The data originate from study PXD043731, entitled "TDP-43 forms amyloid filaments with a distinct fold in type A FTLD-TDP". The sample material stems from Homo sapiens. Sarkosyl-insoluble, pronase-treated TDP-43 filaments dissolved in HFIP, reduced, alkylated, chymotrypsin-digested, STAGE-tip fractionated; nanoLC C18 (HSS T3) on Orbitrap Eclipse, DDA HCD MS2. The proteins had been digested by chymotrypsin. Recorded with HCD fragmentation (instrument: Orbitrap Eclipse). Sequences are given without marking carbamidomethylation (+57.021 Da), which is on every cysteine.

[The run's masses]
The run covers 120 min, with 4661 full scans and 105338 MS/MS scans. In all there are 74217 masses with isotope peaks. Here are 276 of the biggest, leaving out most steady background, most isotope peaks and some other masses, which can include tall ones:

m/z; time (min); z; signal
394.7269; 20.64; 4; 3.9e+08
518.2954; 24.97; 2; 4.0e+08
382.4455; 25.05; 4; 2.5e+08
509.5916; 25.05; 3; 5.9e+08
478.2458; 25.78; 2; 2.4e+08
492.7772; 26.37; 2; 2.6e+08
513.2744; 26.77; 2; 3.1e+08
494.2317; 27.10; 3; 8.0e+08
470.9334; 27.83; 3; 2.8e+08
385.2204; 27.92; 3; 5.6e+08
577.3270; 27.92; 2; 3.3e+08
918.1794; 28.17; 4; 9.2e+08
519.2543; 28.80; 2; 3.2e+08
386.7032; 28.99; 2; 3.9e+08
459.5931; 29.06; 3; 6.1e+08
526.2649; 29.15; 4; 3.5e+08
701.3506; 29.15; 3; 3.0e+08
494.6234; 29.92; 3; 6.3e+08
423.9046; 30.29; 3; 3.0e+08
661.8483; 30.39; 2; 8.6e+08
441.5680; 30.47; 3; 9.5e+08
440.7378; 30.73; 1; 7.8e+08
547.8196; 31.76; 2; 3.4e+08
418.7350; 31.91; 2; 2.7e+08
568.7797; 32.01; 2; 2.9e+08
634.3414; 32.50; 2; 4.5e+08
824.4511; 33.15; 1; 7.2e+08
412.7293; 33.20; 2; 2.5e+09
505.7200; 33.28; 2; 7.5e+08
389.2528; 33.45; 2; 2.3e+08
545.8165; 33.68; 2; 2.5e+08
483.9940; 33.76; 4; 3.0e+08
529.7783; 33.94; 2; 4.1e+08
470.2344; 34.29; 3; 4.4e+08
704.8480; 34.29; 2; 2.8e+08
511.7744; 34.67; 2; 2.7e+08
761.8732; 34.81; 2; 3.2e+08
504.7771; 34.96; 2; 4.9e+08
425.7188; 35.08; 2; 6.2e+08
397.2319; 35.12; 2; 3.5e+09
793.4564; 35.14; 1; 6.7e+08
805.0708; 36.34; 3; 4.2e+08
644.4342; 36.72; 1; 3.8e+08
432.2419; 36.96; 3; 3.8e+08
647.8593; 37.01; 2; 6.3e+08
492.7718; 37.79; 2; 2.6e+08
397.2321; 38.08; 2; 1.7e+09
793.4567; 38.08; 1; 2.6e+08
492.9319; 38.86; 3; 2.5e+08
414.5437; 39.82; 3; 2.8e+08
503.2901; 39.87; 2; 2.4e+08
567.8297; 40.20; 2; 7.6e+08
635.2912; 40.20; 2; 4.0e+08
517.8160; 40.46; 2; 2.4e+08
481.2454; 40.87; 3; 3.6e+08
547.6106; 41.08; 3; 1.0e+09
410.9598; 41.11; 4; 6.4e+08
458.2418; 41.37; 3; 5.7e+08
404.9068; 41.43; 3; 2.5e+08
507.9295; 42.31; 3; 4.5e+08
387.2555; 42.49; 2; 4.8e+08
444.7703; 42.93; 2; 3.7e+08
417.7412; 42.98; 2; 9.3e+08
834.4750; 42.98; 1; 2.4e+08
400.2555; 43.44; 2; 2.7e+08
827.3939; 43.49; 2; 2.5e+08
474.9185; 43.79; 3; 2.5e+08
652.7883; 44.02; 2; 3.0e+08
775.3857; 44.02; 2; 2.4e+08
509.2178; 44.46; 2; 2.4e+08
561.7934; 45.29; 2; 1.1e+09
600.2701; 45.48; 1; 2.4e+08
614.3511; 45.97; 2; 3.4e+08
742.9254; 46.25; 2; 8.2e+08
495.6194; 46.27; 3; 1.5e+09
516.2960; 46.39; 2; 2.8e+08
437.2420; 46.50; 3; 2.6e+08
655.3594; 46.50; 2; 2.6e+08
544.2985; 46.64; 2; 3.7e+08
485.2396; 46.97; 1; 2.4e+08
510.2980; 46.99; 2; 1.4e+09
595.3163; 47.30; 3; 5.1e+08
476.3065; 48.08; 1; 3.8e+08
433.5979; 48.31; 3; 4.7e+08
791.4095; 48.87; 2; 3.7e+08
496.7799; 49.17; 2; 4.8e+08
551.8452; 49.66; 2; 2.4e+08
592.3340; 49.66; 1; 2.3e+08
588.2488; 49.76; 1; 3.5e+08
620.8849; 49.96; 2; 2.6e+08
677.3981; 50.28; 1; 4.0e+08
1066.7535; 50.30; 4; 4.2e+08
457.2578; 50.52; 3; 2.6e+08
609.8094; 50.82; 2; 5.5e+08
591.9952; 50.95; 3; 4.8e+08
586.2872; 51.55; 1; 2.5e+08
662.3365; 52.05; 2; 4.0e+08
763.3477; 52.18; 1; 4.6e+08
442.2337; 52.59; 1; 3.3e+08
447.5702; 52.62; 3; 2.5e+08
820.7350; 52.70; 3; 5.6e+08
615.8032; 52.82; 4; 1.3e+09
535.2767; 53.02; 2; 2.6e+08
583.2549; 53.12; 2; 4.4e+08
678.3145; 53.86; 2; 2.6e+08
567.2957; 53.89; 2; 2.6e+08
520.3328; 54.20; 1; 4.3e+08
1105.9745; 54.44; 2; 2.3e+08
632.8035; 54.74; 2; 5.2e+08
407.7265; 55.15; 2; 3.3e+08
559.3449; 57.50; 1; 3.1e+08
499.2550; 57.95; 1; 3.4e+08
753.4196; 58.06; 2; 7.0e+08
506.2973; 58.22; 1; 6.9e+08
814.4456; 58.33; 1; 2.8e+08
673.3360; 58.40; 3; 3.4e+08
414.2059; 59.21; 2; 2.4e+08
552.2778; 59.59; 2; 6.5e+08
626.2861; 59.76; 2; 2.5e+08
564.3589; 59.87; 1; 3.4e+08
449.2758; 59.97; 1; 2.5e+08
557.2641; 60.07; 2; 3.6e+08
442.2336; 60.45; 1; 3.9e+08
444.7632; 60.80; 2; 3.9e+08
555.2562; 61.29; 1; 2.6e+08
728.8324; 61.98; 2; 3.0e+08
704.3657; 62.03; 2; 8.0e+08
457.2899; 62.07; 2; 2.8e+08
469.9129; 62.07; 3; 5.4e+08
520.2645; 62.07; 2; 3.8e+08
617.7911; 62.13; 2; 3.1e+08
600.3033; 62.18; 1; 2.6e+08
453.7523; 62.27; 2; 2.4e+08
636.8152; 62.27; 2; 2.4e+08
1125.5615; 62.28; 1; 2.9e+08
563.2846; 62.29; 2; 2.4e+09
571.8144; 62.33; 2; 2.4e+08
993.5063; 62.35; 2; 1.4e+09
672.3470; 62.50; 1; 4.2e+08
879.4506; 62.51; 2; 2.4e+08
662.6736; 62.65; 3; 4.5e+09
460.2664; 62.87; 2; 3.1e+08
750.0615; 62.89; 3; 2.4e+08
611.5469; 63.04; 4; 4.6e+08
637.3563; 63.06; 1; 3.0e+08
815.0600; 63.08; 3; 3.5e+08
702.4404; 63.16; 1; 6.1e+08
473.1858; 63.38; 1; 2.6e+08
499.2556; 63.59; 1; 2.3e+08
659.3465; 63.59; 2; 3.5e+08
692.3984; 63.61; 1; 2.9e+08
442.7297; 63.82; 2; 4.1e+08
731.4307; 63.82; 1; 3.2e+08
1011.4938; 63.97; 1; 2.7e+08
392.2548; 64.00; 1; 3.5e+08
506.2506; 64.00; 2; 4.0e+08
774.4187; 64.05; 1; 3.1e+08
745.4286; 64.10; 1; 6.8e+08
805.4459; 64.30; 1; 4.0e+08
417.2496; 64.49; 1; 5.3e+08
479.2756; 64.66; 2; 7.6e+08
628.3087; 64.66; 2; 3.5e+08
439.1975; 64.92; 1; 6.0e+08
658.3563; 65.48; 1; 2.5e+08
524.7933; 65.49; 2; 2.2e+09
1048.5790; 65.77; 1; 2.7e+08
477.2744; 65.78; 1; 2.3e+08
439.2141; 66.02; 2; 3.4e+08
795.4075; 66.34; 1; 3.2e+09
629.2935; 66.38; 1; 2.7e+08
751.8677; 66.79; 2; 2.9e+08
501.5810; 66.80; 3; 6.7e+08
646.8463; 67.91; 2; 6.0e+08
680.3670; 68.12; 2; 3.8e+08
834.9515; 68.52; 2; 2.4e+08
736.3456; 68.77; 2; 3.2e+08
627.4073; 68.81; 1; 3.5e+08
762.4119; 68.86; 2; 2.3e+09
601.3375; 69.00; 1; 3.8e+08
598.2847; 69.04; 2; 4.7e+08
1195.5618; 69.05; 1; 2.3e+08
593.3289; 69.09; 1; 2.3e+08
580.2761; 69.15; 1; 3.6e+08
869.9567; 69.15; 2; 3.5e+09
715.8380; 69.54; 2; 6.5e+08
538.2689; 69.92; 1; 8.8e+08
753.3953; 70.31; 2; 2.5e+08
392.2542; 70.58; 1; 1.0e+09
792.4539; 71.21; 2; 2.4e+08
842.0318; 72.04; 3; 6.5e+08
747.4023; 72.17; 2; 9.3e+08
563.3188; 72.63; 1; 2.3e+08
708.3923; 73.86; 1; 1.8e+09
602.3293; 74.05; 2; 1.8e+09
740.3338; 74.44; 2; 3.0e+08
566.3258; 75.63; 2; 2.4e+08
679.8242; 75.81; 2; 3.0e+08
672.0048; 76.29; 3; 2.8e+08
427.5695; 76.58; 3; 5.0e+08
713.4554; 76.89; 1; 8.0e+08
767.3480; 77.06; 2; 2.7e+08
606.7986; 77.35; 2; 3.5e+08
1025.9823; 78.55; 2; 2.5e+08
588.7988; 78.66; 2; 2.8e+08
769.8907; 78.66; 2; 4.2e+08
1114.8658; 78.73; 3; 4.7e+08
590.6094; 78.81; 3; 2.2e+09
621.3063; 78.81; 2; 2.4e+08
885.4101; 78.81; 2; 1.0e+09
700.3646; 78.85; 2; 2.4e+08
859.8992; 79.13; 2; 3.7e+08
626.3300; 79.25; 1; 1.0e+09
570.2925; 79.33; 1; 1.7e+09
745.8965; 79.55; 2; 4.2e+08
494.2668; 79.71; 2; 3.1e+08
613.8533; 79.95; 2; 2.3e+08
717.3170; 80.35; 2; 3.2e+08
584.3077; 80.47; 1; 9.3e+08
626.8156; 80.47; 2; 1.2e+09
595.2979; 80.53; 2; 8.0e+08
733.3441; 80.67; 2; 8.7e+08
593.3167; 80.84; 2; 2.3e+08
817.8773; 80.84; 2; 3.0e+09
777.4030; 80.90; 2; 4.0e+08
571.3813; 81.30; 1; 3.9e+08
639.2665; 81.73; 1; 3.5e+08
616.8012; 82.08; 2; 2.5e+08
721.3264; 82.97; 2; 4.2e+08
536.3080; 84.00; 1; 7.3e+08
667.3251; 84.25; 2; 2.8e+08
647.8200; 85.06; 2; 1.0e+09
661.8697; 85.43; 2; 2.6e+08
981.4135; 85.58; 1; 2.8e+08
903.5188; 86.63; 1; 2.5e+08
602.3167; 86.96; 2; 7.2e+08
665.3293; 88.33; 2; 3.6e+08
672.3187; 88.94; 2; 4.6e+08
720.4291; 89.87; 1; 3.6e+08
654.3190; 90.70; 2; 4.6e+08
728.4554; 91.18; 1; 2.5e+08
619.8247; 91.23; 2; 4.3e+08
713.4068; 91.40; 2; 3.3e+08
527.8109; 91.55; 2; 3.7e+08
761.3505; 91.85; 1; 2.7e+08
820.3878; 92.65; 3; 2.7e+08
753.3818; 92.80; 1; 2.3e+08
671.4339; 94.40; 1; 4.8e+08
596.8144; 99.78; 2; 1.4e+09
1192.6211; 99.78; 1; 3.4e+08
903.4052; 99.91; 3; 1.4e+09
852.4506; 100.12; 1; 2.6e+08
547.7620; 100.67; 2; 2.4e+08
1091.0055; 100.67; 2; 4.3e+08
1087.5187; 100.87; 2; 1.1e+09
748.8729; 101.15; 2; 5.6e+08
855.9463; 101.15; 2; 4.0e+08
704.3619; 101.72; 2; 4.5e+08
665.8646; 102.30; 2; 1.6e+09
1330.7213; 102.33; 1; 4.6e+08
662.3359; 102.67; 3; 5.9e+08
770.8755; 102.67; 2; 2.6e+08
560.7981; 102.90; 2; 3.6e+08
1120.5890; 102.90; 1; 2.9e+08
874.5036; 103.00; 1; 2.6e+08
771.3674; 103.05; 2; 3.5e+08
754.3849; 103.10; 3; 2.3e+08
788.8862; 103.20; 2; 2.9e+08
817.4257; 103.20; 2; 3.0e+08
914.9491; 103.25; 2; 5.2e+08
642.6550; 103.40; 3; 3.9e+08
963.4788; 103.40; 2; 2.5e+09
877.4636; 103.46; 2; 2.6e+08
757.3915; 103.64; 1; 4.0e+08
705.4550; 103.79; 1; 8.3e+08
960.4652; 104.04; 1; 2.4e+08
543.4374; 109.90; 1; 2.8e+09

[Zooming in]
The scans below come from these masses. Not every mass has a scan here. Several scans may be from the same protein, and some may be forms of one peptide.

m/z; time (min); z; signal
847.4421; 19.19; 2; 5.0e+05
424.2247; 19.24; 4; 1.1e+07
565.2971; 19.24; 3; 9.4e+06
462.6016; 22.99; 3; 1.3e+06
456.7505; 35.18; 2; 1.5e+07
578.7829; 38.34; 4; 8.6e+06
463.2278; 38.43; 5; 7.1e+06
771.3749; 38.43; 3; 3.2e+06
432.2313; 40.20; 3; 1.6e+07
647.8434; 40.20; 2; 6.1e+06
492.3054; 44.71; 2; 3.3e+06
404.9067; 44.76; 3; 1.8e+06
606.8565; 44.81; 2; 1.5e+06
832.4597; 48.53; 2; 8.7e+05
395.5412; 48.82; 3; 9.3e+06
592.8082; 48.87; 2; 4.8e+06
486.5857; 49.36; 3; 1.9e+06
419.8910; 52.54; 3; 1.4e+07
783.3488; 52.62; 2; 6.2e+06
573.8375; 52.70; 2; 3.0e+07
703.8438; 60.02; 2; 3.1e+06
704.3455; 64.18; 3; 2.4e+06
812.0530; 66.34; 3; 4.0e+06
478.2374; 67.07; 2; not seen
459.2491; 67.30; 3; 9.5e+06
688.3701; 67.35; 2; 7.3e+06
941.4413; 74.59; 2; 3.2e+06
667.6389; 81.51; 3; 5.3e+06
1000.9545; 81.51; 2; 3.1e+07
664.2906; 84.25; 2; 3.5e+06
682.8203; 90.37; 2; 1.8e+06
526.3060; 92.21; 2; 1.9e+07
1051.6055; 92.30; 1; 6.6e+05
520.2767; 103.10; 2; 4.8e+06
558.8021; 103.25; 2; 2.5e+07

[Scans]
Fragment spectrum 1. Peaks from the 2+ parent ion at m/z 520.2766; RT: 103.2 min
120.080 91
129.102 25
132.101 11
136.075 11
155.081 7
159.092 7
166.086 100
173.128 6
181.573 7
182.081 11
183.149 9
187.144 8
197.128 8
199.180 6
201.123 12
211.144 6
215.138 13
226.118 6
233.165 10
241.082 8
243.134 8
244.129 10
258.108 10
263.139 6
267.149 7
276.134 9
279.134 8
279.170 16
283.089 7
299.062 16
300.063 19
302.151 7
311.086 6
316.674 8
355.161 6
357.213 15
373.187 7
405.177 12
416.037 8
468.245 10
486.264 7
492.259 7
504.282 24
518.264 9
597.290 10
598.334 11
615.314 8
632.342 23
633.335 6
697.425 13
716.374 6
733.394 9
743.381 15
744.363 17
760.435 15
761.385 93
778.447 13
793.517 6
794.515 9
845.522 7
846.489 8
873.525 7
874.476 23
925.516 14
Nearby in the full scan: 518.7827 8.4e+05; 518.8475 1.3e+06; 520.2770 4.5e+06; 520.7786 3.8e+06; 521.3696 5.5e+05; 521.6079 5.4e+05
First choice: KDIFQEIF
Match confidence: secure, 99%
Competing matches: n/a
Interpreted peaks: 120.080 imm F; 166.086 y1; 215.138 internal-EI-CO; 226.118 b2-H2O; 243.134 internal-EI; 244.129 b2; 258.108 internal-QE; 276.134 internal-FQ; 279.170 y2; 316.674 b5++; 357.213 b3; 405.177 internal-FQE; 504.282 b4; 518.264 y4-H2O; 615.314 b5-NH3; 632.342 b5; 733.394 a6; 744.363 b6-NH3; 761.385 b6; 874.476 b7

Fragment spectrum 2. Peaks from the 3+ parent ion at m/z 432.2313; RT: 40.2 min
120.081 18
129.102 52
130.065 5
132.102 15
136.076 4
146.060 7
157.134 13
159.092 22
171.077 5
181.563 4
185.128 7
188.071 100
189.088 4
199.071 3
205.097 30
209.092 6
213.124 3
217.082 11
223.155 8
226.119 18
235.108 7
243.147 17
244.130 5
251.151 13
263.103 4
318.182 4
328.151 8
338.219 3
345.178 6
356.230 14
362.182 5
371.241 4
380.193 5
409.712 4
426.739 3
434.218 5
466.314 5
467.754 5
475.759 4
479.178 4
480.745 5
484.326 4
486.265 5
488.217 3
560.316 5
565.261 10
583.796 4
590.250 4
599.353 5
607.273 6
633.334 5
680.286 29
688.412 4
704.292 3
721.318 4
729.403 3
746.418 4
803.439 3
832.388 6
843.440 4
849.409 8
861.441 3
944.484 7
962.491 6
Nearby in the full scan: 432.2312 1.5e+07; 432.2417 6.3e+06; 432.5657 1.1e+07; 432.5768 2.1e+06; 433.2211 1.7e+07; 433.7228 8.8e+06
First choice: KTDFDKNKIW
Match confidence: secure, 99%
Competing matches: n/a
Interpreted peaks: 120.081 imm F; 159.092 imm W; 205.097 y1; 213.124 b2-NH3; 318.182 y2; 328.151 b3-NH3; 345.178 b3; 356.230 internal-NKI; 371.241 internal-KNK; 475.759 y7++; 479.178 internal-TDFD; 480.745 b8-NH3++; 484.326 internal-KNKI; 486.265 internal-DKNK; 560.316 y4; 583.796 y9++; 590.250 b5-NH3; 607.273 b5; 688.412 y5; 803.439 y6; 832.388 b7-NH3; 849.409 b7

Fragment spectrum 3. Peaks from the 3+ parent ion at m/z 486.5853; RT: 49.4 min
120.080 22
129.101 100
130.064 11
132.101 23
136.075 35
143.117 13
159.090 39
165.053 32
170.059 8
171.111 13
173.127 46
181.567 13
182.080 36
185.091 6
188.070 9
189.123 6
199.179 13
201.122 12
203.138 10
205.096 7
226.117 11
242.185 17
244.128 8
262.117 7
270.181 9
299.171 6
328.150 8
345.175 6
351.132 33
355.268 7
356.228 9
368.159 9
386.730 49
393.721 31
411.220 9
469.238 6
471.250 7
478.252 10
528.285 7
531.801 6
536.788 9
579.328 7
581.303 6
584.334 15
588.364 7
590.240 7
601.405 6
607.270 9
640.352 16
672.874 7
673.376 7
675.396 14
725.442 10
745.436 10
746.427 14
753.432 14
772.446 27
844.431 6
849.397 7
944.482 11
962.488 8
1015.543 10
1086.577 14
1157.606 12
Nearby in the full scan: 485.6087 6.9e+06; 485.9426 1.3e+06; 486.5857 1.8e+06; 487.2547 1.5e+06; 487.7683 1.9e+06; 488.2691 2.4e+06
Compared with scan 2, this peptide measures about 163.06 Da heavier. Recurring here: that scan's b3 and b5. Shifted by that mass: that scan's y1 to 368.159 (y2 here).
First choice: KTDFDKNKIWY
Match confidence: secure, 98%
Competing matches: n/a
Interpreted peaks: 120.080 imm F; 136.075 imm Y; 159.090 imm W; 182.080 y1; 328.150 b3-NH3; 345.175 b3; 368.159 y2; 536.788 b9-H2O++; 590.240 b5-NH3; 607.270 b5

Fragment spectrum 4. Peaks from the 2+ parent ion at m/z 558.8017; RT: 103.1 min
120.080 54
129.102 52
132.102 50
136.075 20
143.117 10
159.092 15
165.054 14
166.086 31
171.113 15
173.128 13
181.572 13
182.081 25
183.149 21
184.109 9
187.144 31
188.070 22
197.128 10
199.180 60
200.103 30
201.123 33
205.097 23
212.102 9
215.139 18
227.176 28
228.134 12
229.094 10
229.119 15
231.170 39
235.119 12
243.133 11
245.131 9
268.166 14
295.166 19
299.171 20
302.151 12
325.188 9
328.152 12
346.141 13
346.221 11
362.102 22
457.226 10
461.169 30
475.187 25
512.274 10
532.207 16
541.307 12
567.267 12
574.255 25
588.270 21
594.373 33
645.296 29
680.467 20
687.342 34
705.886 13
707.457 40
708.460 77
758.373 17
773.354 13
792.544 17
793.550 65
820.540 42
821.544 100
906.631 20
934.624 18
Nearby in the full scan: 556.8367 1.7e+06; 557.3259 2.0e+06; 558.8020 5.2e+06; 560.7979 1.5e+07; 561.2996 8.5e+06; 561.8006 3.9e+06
First choice: LIDDMVAQVL
Match confidence: secure, 99%
Competing matches: n/a
Interpreted peaks: 132.102 y1; 199.180 a2; 227.176 b2; 231.170 y2; 457.226 b4; 588.270 b5; 687.342 b6; 758.373 b7

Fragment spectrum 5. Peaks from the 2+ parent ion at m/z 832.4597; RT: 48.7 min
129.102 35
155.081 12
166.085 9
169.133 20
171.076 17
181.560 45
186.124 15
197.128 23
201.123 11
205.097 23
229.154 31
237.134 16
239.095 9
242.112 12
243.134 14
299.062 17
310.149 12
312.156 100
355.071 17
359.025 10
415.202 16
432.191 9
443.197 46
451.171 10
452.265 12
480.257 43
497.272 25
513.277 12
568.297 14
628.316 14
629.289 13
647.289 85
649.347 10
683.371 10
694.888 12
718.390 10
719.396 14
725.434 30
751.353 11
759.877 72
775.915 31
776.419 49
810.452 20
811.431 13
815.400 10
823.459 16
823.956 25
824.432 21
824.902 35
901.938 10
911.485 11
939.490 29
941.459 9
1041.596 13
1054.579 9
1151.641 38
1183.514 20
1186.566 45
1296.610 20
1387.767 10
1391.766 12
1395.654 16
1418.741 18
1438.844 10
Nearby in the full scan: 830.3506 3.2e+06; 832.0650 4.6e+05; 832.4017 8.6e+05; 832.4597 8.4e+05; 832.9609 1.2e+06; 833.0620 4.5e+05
First choice: STAPRPSLEPTRAAPL
Match confidence: probable, 90%
Competing matches: n/a
Interpreted peaks: 171.076 b2-H2O; 229.154 y2; 242.112 b3-H2O; 513.277 b5; 718.390 b14++; 725.434 y7; 810.452 b8; 823.459 precursor-H2O++; 823.956 precursor-NH3++; 939.490 b9; 1054.579 y10; 1151.641 y11; 1387.767 y13-NH3; 1418.741 b14-NH3

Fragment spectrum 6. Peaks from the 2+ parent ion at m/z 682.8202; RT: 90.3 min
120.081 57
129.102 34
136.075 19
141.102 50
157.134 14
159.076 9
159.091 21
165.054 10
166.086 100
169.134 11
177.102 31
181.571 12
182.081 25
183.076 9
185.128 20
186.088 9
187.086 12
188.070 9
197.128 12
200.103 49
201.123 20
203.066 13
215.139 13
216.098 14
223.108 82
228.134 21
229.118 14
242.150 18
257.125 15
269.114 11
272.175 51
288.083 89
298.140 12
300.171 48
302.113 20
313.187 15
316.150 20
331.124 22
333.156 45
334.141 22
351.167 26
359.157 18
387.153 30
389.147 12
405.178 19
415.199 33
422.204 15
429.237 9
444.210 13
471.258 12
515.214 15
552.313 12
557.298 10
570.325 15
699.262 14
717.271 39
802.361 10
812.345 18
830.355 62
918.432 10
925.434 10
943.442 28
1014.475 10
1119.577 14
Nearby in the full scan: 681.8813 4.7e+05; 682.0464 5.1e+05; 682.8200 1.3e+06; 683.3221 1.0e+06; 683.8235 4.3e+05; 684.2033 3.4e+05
First choice: DGDVQSDILAQGF
Match confidence: secure, 99%
Competing matches: n/a
Interpreted peaks: 120.081 imm F; 157.134 internal-LA-CO; 166.086 y1; 185.128 internal-LA; 186.088 internal-QG; 200.103 internal-AQ; 201.123 internal-DI-CO; 203.066 internal-SD; 216.098 internal-QS; 223.108 y2; 228.134 internal-VQ; 229.118 internal-DI; 257.125 internal-AQG; 288.083 b3; 298.140 internal-SDI-H2O; 313.187 internal-LAQ; 316.150 internal-SDI; 331.124 internal-QSD; 333.156 y3-H2O; 334.141 y3-NH3; 351.167 y3; 359.157 a4; 387.153 b4; 405.178 y4-NH3; 422.204 y4; 429.237 internal-SDIL; 444.210 internal-QSDI; 515.214 b5; 699.262 b7-H2O; 717.271 b7; 802.361 a8; 812.345 b8-H2O; 830.355 b8; 925.434 b9-H2O; 943.442 b9; 1014.475 b10

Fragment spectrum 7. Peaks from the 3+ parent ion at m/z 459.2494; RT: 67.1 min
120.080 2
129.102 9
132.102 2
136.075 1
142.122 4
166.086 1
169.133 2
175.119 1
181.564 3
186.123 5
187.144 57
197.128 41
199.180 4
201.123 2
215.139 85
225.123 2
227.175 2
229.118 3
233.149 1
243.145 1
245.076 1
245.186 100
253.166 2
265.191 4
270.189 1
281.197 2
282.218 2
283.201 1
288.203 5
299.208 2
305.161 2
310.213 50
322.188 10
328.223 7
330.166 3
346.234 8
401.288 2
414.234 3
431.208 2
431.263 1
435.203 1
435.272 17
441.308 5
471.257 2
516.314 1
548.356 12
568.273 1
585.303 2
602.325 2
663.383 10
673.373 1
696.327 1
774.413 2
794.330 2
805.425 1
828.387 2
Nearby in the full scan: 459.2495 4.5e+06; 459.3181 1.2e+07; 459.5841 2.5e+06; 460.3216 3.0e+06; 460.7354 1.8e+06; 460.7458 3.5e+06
First choice: GKLDGNQDLIRF
Match confidence: secure, 99%
Competing matches: n/a
Interpreted peaks: 120.080 imm F; 166.086 y1; 186.123 b2; 281.197 b3-H2O; 299.208 b3; 305.161 y2-NH3; 322.188 y2; 414.234 b4; 435.272 y3; 471.257 b5; 548.356 y4; 568.273 b6-NH3; 585.303 b6; 663.383 y5; 696.327 b7-NH3; 774.413 y6-NH3; 828.387 b8

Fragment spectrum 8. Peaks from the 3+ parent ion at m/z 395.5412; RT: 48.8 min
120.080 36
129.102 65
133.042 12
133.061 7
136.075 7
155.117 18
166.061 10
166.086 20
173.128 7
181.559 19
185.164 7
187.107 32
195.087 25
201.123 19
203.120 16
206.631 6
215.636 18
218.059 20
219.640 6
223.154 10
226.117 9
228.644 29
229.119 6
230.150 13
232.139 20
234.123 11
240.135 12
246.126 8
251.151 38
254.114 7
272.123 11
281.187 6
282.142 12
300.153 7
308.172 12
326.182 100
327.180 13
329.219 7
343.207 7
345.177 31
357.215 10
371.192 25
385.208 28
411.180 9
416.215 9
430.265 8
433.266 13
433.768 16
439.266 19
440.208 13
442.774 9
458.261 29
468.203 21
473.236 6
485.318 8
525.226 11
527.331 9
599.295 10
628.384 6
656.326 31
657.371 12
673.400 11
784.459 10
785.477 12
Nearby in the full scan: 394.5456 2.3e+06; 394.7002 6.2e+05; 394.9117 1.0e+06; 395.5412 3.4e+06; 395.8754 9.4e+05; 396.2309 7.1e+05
First choice: TKDLAGCIHGL
Match confidence: secure, 99%
Competing matches: n/a
Interpreted peaks: 133.042 imm C(cam); 230.150 b2; 300.153 y5++; 308.172 y3-H2O; 326.182 y3; 345.177 b3; 357.215 internal-KDL; 411.180 internal-CIH; 430.265 a4; 439.266 y4; 458.261 b4; 468.203 internal-GCIH; 599.295 y5

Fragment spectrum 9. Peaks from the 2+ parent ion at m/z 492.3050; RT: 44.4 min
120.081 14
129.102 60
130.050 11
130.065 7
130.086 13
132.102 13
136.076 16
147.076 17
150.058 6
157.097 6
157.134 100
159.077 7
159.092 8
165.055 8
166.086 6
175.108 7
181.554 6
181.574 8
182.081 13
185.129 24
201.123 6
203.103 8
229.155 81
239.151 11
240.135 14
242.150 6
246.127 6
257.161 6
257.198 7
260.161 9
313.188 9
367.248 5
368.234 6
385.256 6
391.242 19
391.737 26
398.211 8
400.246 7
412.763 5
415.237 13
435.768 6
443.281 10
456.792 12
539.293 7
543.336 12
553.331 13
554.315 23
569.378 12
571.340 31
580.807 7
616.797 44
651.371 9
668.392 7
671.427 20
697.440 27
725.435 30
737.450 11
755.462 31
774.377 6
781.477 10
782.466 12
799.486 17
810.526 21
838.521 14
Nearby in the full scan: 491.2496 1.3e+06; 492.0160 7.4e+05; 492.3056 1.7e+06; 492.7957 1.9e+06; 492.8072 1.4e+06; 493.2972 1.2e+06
First choice: AIQKKWPL
Match confidence: secure, 99%
Competing matches: n/a
Interpreted peaks: 132.102 y1; 157.134 a2; 159.092 imm W; 185.129 b2; 229.155 y2; 242.150 internal-IQ; 257.161 internal-QK; 257.198 internal-KK; 313.188 b3; 385.256 internal-QKK; 391.737 y6-NH3++; 400.246 y6++; 415.237 y3; 443.281 internal-KKW; 456.792 y7++; 543.336 y4; 569.378 b5; 571.340 internal-QKKW; 671.427 y5; 737.450 b6-H2O; 755.462 b6; 782.466 y6-NH3; 799.486 y6

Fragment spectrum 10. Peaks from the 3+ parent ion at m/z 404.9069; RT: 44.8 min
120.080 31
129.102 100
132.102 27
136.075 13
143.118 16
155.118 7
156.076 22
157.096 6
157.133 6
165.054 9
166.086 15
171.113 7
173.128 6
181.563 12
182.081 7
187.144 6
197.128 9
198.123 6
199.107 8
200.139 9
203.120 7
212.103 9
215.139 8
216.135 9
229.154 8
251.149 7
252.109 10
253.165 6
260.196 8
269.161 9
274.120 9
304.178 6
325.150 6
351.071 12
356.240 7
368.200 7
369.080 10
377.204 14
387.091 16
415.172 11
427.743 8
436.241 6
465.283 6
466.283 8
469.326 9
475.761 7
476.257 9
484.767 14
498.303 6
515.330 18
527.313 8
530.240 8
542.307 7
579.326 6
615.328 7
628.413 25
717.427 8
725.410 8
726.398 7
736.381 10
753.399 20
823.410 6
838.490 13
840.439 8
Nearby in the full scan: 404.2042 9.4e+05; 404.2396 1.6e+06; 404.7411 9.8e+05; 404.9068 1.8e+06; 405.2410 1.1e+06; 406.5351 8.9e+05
First choice: KSPNGTIRNIL
Match confidence: secure, 99%
Competing matches: n/a
Interpreted peaks: 132.102 y1; 157.096 b3++; 198.123 b2-H2O; 199.107 b2-NH3; 216.135 b2; 427.743 b8++; 475.761 b9-H2O++; 476.257 b9-NH3++; 484.767 b9++; 498.303 y4-NH3; 515.330 y4; 628.413 y5

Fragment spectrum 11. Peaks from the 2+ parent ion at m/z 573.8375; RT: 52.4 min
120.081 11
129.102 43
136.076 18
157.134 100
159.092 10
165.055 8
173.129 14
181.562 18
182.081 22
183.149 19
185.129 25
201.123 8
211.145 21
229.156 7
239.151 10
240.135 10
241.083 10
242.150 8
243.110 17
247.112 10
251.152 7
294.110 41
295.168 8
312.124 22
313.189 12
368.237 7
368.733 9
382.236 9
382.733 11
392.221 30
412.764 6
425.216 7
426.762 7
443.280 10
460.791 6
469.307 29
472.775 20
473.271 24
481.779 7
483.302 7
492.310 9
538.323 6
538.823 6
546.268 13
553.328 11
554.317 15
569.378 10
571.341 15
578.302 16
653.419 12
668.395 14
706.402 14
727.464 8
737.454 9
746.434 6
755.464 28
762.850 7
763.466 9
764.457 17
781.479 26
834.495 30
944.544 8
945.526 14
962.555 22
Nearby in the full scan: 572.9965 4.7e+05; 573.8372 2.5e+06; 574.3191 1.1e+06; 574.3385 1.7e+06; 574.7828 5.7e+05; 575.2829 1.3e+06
Compared with scan 9, this peptide measures about 163.06 Da heavier. Recurring here: scan 9's b2, b3, b5 and b6. Moved by the same mass: that scan's y1 to 295.168 (y2 here), y2 to 392.221 (y3 here), y3 to 578.302 (y4 here), y4 to 706.402 (y5 here), y5 to 834.495 (y6 here).
First choice: AIQKKWPLY
Match confidence: secure, 99%
Competing matches: n/a
Interpreted peaks: 136.076 imm Y; 157.134 a2; 159.092 imm W; 182.081 y1; 183.149 internal-PL-CO; 185.129 b2; 211.145 internal-PL; 242.150 internal-IQ; 295.168 y2; 313.189 b3; 392.221 y3; 426.762 b7++; 443.280 internal-KKW; 473.271 y7-NH3++; 481.779 y7++; 483.302 b8++; 538.323 y8++; 538.823 y8++ isotope; 569.378 b5; 571.341 internal-QKKW; 578.302 y4; 706.402 y5; 727.464 a6; 737.454 b6-H2O; 755.464 b6; 834.495 y6; 945.526 y7-NH3; 962.555 y7

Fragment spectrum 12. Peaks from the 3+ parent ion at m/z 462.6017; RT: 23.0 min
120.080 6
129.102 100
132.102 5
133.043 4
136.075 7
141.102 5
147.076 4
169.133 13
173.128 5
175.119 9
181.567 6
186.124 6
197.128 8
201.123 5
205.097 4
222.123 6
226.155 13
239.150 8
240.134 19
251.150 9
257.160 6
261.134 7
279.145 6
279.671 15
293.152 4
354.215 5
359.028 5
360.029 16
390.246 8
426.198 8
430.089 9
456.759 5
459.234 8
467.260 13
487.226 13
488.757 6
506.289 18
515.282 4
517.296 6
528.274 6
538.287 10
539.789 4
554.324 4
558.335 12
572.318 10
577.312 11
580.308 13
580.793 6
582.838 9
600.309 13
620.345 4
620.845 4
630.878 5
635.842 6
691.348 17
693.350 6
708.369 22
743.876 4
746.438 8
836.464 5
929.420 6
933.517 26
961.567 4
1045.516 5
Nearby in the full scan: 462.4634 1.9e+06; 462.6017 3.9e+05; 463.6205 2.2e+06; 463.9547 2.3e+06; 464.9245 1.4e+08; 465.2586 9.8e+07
First choice: KQPVPKQIERY
Match confidence: secure, 99%
Competing matches: n/a
Interpreted peaks: 120.080 b2-H2O++; 136.075 imm Y; 239.150 b2-H2O; 240.134 b2-NH3; 257.160 b2; 354.215 b3; 467.260 y7++; 580.308 y4; 620.345 y10-H2O++; 620.845 y10-NH3++; 691.348 y5-NH3; 708.369 y5; 836.464 y6; 933.517 y7

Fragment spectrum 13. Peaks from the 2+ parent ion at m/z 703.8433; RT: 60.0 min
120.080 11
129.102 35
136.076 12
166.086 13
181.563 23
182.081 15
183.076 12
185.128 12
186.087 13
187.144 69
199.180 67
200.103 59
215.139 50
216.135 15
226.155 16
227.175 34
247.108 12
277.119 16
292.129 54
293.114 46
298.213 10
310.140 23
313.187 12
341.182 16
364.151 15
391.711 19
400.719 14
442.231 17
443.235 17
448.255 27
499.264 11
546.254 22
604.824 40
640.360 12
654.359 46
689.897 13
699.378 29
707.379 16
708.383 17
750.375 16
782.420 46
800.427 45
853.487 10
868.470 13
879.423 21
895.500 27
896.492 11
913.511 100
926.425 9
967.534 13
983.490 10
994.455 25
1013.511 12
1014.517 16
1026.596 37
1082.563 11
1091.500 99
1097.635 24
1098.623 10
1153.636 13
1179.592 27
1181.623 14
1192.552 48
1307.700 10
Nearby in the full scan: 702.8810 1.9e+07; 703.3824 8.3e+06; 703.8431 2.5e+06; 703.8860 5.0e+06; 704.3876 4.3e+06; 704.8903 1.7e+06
First choice: TITPDEARVEEF
Match confidence: secure, 99%
Competing matches: n/a
Interpreted peaks: 120.080 imm F; 166.086 y1; 187.144 a2; 215.139 b2; 277.119 y2-H2O; 546.254 y9++; 750.375 y6; 879.423 y7; 994.455 y8; 1091.500 y9; 1192.552 y10

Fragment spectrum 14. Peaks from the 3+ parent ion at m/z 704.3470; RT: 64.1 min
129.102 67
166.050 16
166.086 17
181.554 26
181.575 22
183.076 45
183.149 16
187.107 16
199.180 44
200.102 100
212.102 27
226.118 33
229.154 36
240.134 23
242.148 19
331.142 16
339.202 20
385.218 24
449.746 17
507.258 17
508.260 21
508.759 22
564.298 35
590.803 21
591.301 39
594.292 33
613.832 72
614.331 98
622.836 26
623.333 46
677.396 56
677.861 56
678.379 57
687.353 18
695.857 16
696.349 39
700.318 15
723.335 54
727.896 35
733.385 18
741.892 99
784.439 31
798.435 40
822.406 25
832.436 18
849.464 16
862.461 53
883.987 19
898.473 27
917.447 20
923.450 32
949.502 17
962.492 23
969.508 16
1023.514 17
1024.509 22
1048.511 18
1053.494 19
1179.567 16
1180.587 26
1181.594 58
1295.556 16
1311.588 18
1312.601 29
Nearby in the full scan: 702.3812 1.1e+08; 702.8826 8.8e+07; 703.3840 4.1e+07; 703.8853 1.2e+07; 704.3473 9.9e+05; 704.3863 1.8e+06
First choice: AQMLEKVCVETVESGAMTK
Match confidence: probable, 90%
Competing matches: n/a
Interpreted peaks: 129.102 y1-H2O; 183.076 b2-NH3; 200.102 b2; 331.142 b3; 507.258 y5; 594.292 y6; 723.335 y7; 822.406 y8; 923.450 y9; 1311.588 y12

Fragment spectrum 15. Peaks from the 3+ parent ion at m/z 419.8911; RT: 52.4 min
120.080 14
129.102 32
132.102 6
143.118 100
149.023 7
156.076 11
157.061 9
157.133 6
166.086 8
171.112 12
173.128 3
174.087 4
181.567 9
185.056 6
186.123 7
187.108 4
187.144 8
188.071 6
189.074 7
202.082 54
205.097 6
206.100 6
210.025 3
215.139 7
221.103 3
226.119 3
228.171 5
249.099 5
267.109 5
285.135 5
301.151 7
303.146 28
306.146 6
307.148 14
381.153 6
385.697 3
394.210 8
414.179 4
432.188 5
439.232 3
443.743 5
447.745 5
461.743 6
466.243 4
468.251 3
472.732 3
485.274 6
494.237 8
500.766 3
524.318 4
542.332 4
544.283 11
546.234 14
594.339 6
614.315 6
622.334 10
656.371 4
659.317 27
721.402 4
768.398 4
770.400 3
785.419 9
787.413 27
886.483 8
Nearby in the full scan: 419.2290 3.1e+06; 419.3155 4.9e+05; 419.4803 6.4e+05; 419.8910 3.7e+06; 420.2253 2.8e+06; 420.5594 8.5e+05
First choice: GLSNVKLNEHF
Match confidence: secure, 99%
Competing matches: n/a
Interpreted peaks: 120.080 imm F; 143.118 a2; 166.086 y1; 171.112 b2; 174.087 internal-SN-CO; 202.082 internal-SN; 228.171 internal-VK; 249.099 internal-EH-H2O; 267.109 internal-EH; 285.135 y2-H2O; 301.151 internal-SNV; 303.146 y2; 381.153 internal-NEH; 385.697 y6-NH3++; 394.210 y6++; 414.179 y3-H2O; 432.188 y3; 443.743 y7++; 485.274 internal-KLNE; 494.237 internal-LNEH; 500.766 y8++; 544.283 y9++; 546.234 y4; 659.317 y5; 787.413 y6; 886.483 y7

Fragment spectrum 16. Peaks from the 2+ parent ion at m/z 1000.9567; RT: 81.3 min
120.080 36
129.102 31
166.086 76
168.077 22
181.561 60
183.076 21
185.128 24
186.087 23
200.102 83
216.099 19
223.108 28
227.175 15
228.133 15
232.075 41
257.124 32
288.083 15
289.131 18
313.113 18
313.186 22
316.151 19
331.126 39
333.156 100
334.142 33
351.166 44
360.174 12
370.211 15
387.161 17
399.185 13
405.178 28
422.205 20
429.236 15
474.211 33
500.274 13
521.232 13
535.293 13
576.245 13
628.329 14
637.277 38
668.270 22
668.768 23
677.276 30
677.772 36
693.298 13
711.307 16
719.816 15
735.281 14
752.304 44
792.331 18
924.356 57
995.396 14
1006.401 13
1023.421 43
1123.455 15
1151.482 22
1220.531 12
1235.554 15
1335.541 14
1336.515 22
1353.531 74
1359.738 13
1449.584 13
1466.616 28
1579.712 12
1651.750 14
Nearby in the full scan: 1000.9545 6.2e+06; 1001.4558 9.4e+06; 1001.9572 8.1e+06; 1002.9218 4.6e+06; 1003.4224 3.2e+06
Relative to scan 6, the neutral mass is about 636.27 Da heavier. Recurring here: that scan's y1, y2, y3 and y4. Moved by the same mass: that scan's b3 to 924.356 (b8 here), b4 to 1023.421 (b9 here), b5 to 1151.482 (b10 here), b7 to 1353.531 (b12 here), b8 to 1466.616 (b13 here).
First choice: ACKNYDGDVQSDILAQGF
Match confidence: secure, 99%
Competing matches: n/a
Interpreted peaks: 120.080 imm F; 166.086 y1; 185.128 internal-LA; 186.087 internal-QG; 200.102 internal-AQ; 216.099 internal-QS; 223.108 y2; 227.175 internal-IL; 228.133 internal-VQ; 232.075 b2; 257.124 internal-AQG; 288.083 internal-DGD; 289.131 internal-CK; 313.113 internal-QSD-H2O; 313.186 internal-LAQ; 316.151 internal-SDI; 331.126 internal-QSD; 333.156 y3-H2O; 334.142 y3-NH3; 351.166 y3; 360.174 b3; 370.211 internal-LAQG; 405.178 y4-NH3; 422.205 y4; 429.236 internal-SDIL; 474.211 b4; 521.232 internal-KNYD; 535.293 y5; 576.245 b10++; 637.277 b5; 668.270 b12-H2O++; 668.768 b12-NH3++; 677.276 b12++; 677.772 b12++ isotope; 735.281 b6-NH3; 752.304 b6; 924.356 b8; 1006.401 b9-NH3; 1023.421 b9; 1151.482 b10; 1335.541 b12-H2O; 1336.515 b12-NH3; 1353.531 b12; 1449.584 b13-NH3; 1466.616 b13; 1579.712 b14

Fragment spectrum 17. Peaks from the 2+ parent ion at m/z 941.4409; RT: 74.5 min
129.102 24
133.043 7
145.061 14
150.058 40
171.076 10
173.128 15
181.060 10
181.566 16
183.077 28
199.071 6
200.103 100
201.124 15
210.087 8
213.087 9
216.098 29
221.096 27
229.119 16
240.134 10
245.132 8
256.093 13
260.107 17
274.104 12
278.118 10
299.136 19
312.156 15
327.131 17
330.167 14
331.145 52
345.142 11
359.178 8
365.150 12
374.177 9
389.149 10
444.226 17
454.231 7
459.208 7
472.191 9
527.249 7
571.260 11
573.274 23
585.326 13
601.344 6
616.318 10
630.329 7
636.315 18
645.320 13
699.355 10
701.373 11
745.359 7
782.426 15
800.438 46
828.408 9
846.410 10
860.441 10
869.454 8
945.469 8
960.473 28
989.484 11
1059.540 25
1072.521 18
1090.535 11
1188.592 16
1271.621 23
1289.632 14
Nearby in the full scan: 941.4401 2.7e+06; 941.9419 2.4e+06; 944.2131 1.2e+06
Compared with scan 14, this peptide measures about 229.15 Da lighter. Shared peaks include that scan's b2 and b3. Shifted by that mass: scan 14's y6 to 365.150 (y4 here).
First choice: AQMLEKVCVETVESGAM
Match confidence: secure, 99%
Competing matches: n/a
Interpreted peaks: 133.043 imm C(cam); 145.061 internal-SG; 150.058 y1; 173.128 internal-TV-CO; 183.077 b2-NH3; 200.103 b2; 201.124 internal-TV; 216.098 internal-SGA; 221.096 y2; 229.119 internal-VE; 245.132 internal-ML; 256.093 internal-ESG-H2O; 260.107 y3-H2O; 274.104 internal-ESG; 278.118 y3; 312.156 internal-VET-H2O; 330.167 internal-VET; 331.145 b3; 345.142 internal-ESGA; 359.178 internal-VCV; 365.150 y4; 374.177 internal-MLE; 389.149 internal-CVE; 444.226 b4; 459.208 internal-ETVE; 573.274 b5; 636.315 b11-H2O++; 645.320 b11++; 701.373 b6; 782.426 b7-H2O; 800.438 b7; 960.473 b8; 1059.540 b9; 1188.592 b10; 1271.621 b11-H2O; 1289.632 b11

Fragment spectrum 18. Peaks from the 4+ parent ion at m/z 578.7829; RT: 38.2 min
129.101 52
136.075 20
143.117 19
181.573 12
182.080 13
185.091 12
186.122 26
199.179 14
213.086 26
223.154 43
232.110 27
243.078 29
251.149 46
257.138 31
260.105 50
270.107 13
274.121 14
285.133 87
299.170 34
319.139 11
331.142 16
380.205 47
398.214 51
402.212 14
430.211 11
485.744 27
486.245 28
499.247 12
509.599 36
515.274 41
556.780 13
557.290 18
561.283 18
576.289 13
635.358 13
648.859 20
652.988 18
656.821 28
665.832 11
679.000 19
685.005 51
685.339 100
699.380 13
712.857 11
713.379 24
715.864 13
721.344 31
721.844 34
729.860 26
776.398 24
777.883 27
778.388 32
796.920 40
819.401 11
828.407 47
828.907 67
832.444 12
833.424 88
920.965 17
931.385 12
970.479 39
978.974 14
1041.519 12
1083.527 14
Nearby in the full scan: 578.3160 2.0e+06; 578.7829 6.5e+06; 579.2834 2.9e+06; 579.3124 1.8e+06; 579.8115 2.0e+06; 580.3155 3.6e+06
First choice: VCPDGKTIEAEAAHGTVTRHY
Match confidence: secure, 99%
Competing matches: n/a
Interpreted peaks: 136.075 imm Y; 182.080 y1; 232.110 a2; 260.105 b2; 270.107 internal-PDG; 319.139 y2; 485.744 y8++; 486.245 y8++ isotope; 499.247 internal-PDGKT; 556.780 y10++; 576.289 y4; 656.821 y12++; 685.005 y19+++; 685.339 y19+++ isotope; 721.344 y13++; 721.844 y13++ isotope; 776.398 y6; 777.883 y14++; 778.388 y14++ isotope; 819.401 y15-H2O++; 828.407 y15++; 828.907 y15++ isotope; 833.424 y7; 920.965 y17++; 970.479 y8; 1041.519 y9

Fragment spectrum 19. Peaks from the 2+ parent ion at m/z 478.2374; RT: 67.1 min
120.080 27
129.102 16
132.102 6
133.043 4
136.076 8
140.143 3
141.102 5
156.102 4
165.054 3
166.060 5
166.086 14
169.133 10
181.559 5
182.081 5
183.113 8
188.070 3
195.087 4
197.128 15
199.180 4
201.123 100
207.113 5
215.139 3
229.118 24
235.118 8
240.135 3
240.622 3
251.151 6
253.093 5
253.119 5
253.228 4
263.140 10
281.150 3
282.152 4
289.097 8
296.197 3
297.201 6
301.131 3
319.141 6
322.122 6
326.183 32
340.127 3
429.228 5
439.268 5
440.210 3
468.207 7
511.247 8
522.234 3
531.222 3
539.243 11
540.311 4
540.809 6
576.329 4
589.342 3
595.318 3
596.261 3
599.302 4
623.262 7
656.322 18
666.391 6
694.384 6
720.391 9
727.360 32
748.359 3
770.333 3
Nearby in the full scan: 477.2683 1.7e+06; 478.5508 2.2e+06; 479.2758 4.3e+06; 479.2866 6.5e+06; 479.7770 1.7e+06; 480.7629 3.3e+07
Relative to scan 8, this peptide measures about 229.14 Da lighter. The peaks in common include that scan's y3, y4 and y5. Shifted by that mass: that scan's b4 to 229.118 (b2 here).
First choice: DLAGCIHGL
Match confidence: secure, 99%
Competing matches: n/a
Interpreted peaks: 132.102 y1; 133.043 imm C(cam); 201.123 a2; 229.118 b2; 289.097 internal-AGC; 326.183 y3; 439.268 y4; 468.207 internal-GCIH; 599.302 y5; 656.322 y6; 727.360 y7

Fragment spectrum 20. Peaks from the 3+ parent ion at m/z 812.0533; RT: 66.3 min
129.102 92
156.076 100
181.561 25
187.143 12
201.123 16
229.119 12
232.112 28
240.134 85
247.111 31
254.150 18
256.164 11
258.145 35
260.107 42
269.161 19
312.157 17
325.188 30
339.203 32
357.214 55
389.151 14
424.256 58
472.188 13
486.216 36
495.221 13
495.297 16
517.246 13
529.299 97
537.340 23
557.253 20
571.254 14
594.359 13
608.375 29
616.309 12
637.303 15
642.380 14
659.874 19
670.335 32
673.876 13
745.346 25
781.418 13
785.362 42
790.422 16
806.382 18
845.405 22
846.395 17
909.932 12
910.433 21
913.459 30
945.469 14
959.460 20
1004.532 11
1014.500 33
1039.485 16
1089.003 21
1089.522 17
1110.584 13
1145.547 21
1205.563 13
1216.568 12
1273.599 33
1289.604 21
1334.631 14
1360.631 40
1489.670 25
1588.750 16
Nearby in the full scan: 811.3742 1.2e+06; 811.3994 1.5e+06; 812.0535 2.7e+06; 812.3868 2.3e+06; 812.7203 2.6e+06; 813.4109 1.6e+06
First choice: EKVCVETVESGAMTKDLAGCIH
Match confidence: secure, 99%
Competing matches: n/a
Interpreted peaks: 156.076 y1; 201.123 internal-TV; 229.119 internal-VE; 232.112 internal-VC-CO; 240.134 b2-H2O; 258.145 b2; 260.107 internal-VC; 269.161 y2; 339.203 b3-H2O; 357.214 b3; 389.151 internal-CVE; 486.216 y4; 517.246 b4; 557.253 y5; 616.309 b5; 637.303 y12++; 670.335 y6; 745.346 b6; 785.362 y7; 806.382 precursor-NH3+++; 845.405 y16++; 846.395 b7; 909.932 y17++; 910.433 y17++ isotope; 913.459 y8; 945.469 b8; 959.460 y18++; 1014.500 y9; 1039.485 y19++; 1089.003 y20++; 1145.547 y10; 1216.568 y11; 1273.599 y12; 1289.604 b12; 1360.631 y13; 1489.670 y14; 1588.750 y15

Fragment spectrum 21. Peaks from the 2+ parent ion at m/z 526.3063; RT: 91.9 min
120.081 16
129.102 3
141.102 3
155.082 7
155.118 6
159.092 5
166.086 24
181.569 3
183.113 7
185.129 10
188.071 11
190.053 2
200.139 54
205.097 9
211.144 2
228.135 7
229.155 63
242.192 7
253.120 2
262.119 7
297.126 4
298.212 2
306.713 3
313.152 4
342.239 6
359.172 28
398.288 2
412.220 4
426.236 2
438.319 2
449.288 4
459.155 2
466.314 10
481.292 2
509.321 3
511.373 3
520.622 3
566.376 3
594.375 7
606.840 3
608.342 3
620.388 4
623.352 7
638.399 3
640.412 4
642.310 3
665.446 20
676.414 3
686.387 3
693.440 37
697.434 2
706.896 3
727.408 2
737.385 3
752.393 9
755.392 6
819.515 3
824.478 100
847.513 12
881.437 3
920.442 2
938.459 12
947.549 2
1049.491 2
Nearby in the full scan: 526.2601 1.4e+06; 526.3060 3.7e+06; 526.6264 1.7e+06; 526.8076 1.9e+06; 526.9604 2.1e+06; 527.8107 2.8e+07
First choice: NIPRLVPGW
Match confidence: secure, 99%
Competing matches: n/a
Interpreted peaks: 155.082 internal-PG; 159.092 imm W; 200.139 a2; 205.097 y1; 211.144 internal-IP; 228.135 b2; 262.119 y2; 359.172 y3; 466.314 internal-PRLV; 481.292 b4; 566.376 a5; 594.375 b5; 620.388 internal-PRLVPG; 665.446 a6; 676.414 b6-NH3; 693.440 b6; 824.478 y7; 847.513 b8

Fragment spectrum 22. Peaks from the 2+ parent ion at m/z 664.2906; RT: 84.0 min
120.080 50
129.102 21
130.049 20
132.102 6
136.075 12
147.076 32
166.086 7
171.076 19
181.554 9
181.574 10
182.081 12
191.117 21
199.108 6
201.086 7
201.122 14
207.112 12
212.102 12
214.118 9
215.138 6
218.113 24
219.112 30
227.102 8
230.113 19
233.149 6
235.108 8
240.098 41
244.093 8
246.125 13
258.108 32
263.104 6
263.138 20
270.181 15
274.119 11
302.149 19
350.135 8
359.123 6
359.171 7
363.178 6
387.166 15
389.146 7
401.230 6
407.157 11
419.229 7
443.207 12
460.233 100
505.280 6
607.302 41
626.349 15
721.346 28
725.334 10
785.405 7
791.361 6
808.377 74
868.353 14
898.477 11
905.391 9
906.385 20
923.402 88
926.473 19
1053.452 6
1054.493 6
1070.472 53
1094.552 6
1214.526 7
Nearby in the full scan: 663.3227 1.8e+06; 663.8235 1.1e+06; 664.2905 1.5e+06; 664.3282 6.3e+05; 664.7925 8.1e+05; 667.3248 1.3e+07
First choice: not identified

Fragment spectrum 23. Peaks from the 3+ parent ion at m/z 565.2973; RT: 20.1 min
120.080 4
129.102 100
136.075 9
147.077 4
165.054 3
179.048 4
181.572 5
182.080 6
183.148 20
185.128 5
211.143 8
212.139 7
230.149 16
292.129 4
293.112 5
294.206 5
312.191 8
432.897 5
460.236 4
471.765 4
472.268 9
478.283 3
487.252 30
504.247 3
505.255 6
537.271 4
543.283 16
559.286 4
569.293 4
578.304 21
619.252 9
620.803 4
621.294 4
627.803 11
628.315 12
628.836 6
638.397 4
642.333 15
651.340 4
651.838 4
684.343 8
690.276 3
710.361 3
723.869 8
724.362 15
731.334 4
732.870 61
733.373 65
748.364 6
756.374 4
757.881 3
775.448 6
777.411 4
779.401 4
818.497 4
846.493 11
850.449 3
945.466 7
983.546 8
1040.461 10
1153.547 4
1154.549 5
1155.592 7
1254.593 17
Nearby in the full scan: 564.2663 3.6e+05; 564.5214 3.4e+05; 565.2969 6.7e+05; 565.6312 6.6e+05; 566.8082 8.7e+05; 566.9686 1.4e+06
First choice: TKPITIGRHAHGDQY
Match confidence: secure, 99%
Competing matches: n/a
Interpreted peaks: 136.075 imm Y; 182.080 y1; 212.139 b2-H2O; 230.149 b2; 292.129 y2-H2O; 293.112 y2-NH3; 312.191 internal-PIT; 559.286 precursor-H2O+++; 619.252 y5; 627.803 y11++; 638.397 internal-PITIGR; 684.343 y12++; 690.276 y6; 723.869 y13-H2O++; 724.362 y13-NH3++; 732.870 y13++; 733.373 y13++ isotope; 1040.461 y9; 1153.547 y10; 1154.549 y10 isotope; 1254.593 y11

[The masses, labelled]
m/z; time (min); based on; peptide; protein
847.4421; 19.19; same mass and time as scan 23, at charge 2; TKPITIGRHAHGDQY; IDH2
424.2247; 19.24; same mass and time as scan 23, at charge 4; TKPITIGRHAHGDQY; IDH2
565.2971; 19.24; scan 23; TKPITIGRHAHGDQY; IDH2
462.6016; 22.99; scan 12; KQPVPKQIERY; PDK3
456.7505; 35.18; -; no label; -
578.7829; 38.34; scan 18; VCPDGKTIEAEAAHGTVTRHY; IDH2
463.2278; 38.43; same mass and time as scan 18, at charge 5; VCPDGKTIEAEAAHGTVTRHY; IDH2
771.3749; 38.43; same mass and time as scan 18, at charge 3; VCPDGKTIEAEAAHGTVTRHY; IDH2
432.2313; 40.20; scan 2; KTDFDKNKIW; IDH2
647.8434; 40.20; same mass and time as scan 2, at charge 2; KTDFDKNKIW; IDH2
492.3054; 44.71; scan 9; AIQKKWPL; IDH2
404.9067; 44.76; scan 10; KSPNGTIRNIL; IDH2 (or a close relative)
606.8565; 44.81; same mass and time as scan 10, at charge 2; KSPNGTIRNIL; IDH2 (or a close relative)
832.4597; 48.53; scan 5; STAPRPSLEPTRAAPL; PDK3
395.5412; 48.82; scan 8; TKDLAGCIHGL; IDH2
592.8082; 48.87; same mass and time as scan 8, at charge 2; TKDLAGCIHGL; IDH2
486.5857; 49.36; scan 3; KTDFDKNKIWY; IDH2
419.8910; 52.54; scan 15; GLSNVKLNEHF; IDH2
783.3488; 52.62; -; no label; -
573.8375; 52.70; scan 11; AIQKKWPLY; IDH2
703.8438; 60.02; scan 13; TITPDEARVEEF; IDH2
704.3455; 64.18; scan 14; AQMLEKVCVETVESGAMTK; IDH2
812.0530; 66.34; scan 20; EKVCVETVESGAMTKDLAGCIH; IDH2
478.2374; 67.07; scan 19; DLAGCIHGL; IDH2
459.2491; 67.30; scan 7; GKLDGNQDLIRF; IDH2
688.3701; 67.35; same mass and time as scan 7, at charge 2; GKLDGNQDLIRF; IDH2
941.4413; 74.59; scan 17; AQMLEKVCVETVESGAM; IDH2
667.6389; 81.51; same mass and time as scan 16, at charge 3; ACKNYDGDVQSDILAQGF; IDH2
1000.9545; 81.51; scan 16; ACKNYDGDVQSDILAQGF; IDH2
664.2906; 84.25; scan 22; no label; -
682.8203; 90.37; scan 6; DGDVQSDILAQGF; IDH2
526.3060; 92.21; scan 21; NIPRLVPGW; IDH2
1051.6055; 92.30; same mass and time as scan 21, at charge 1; NIPRLVPGW; IDH2
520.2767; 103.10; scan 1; KDIFQEIF; IDH2
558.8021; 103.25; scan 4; LIDDMVAQVL; IDH2

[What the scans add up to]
- Scans 1, 2, 3, 4, 6, 7, 8, 9, 10, 11, 13, 14, 15, 16, 17, 18, 19, 20, 21 and 23: 20 peptides of Isocitrate dehydrogenase [NADP], mitochondrial (IDH2, P48735). These scans cover residues 115-126, 133-143, 156-179, 239-247, 263-270, 275-285, 289-298, 307-324, 335-355 and 383-431 of its 452 residues. 1 of the peptides could also come from a close relative.
- Scans 5 and 12: 2 peptides of [Pyruvate dehydrogenase (acetyl-transferring)] kinase isozyme 3, mitochondrial (PDK3, Q15120). These scans cover residues 9-19 and 306-321 of its 406 residues.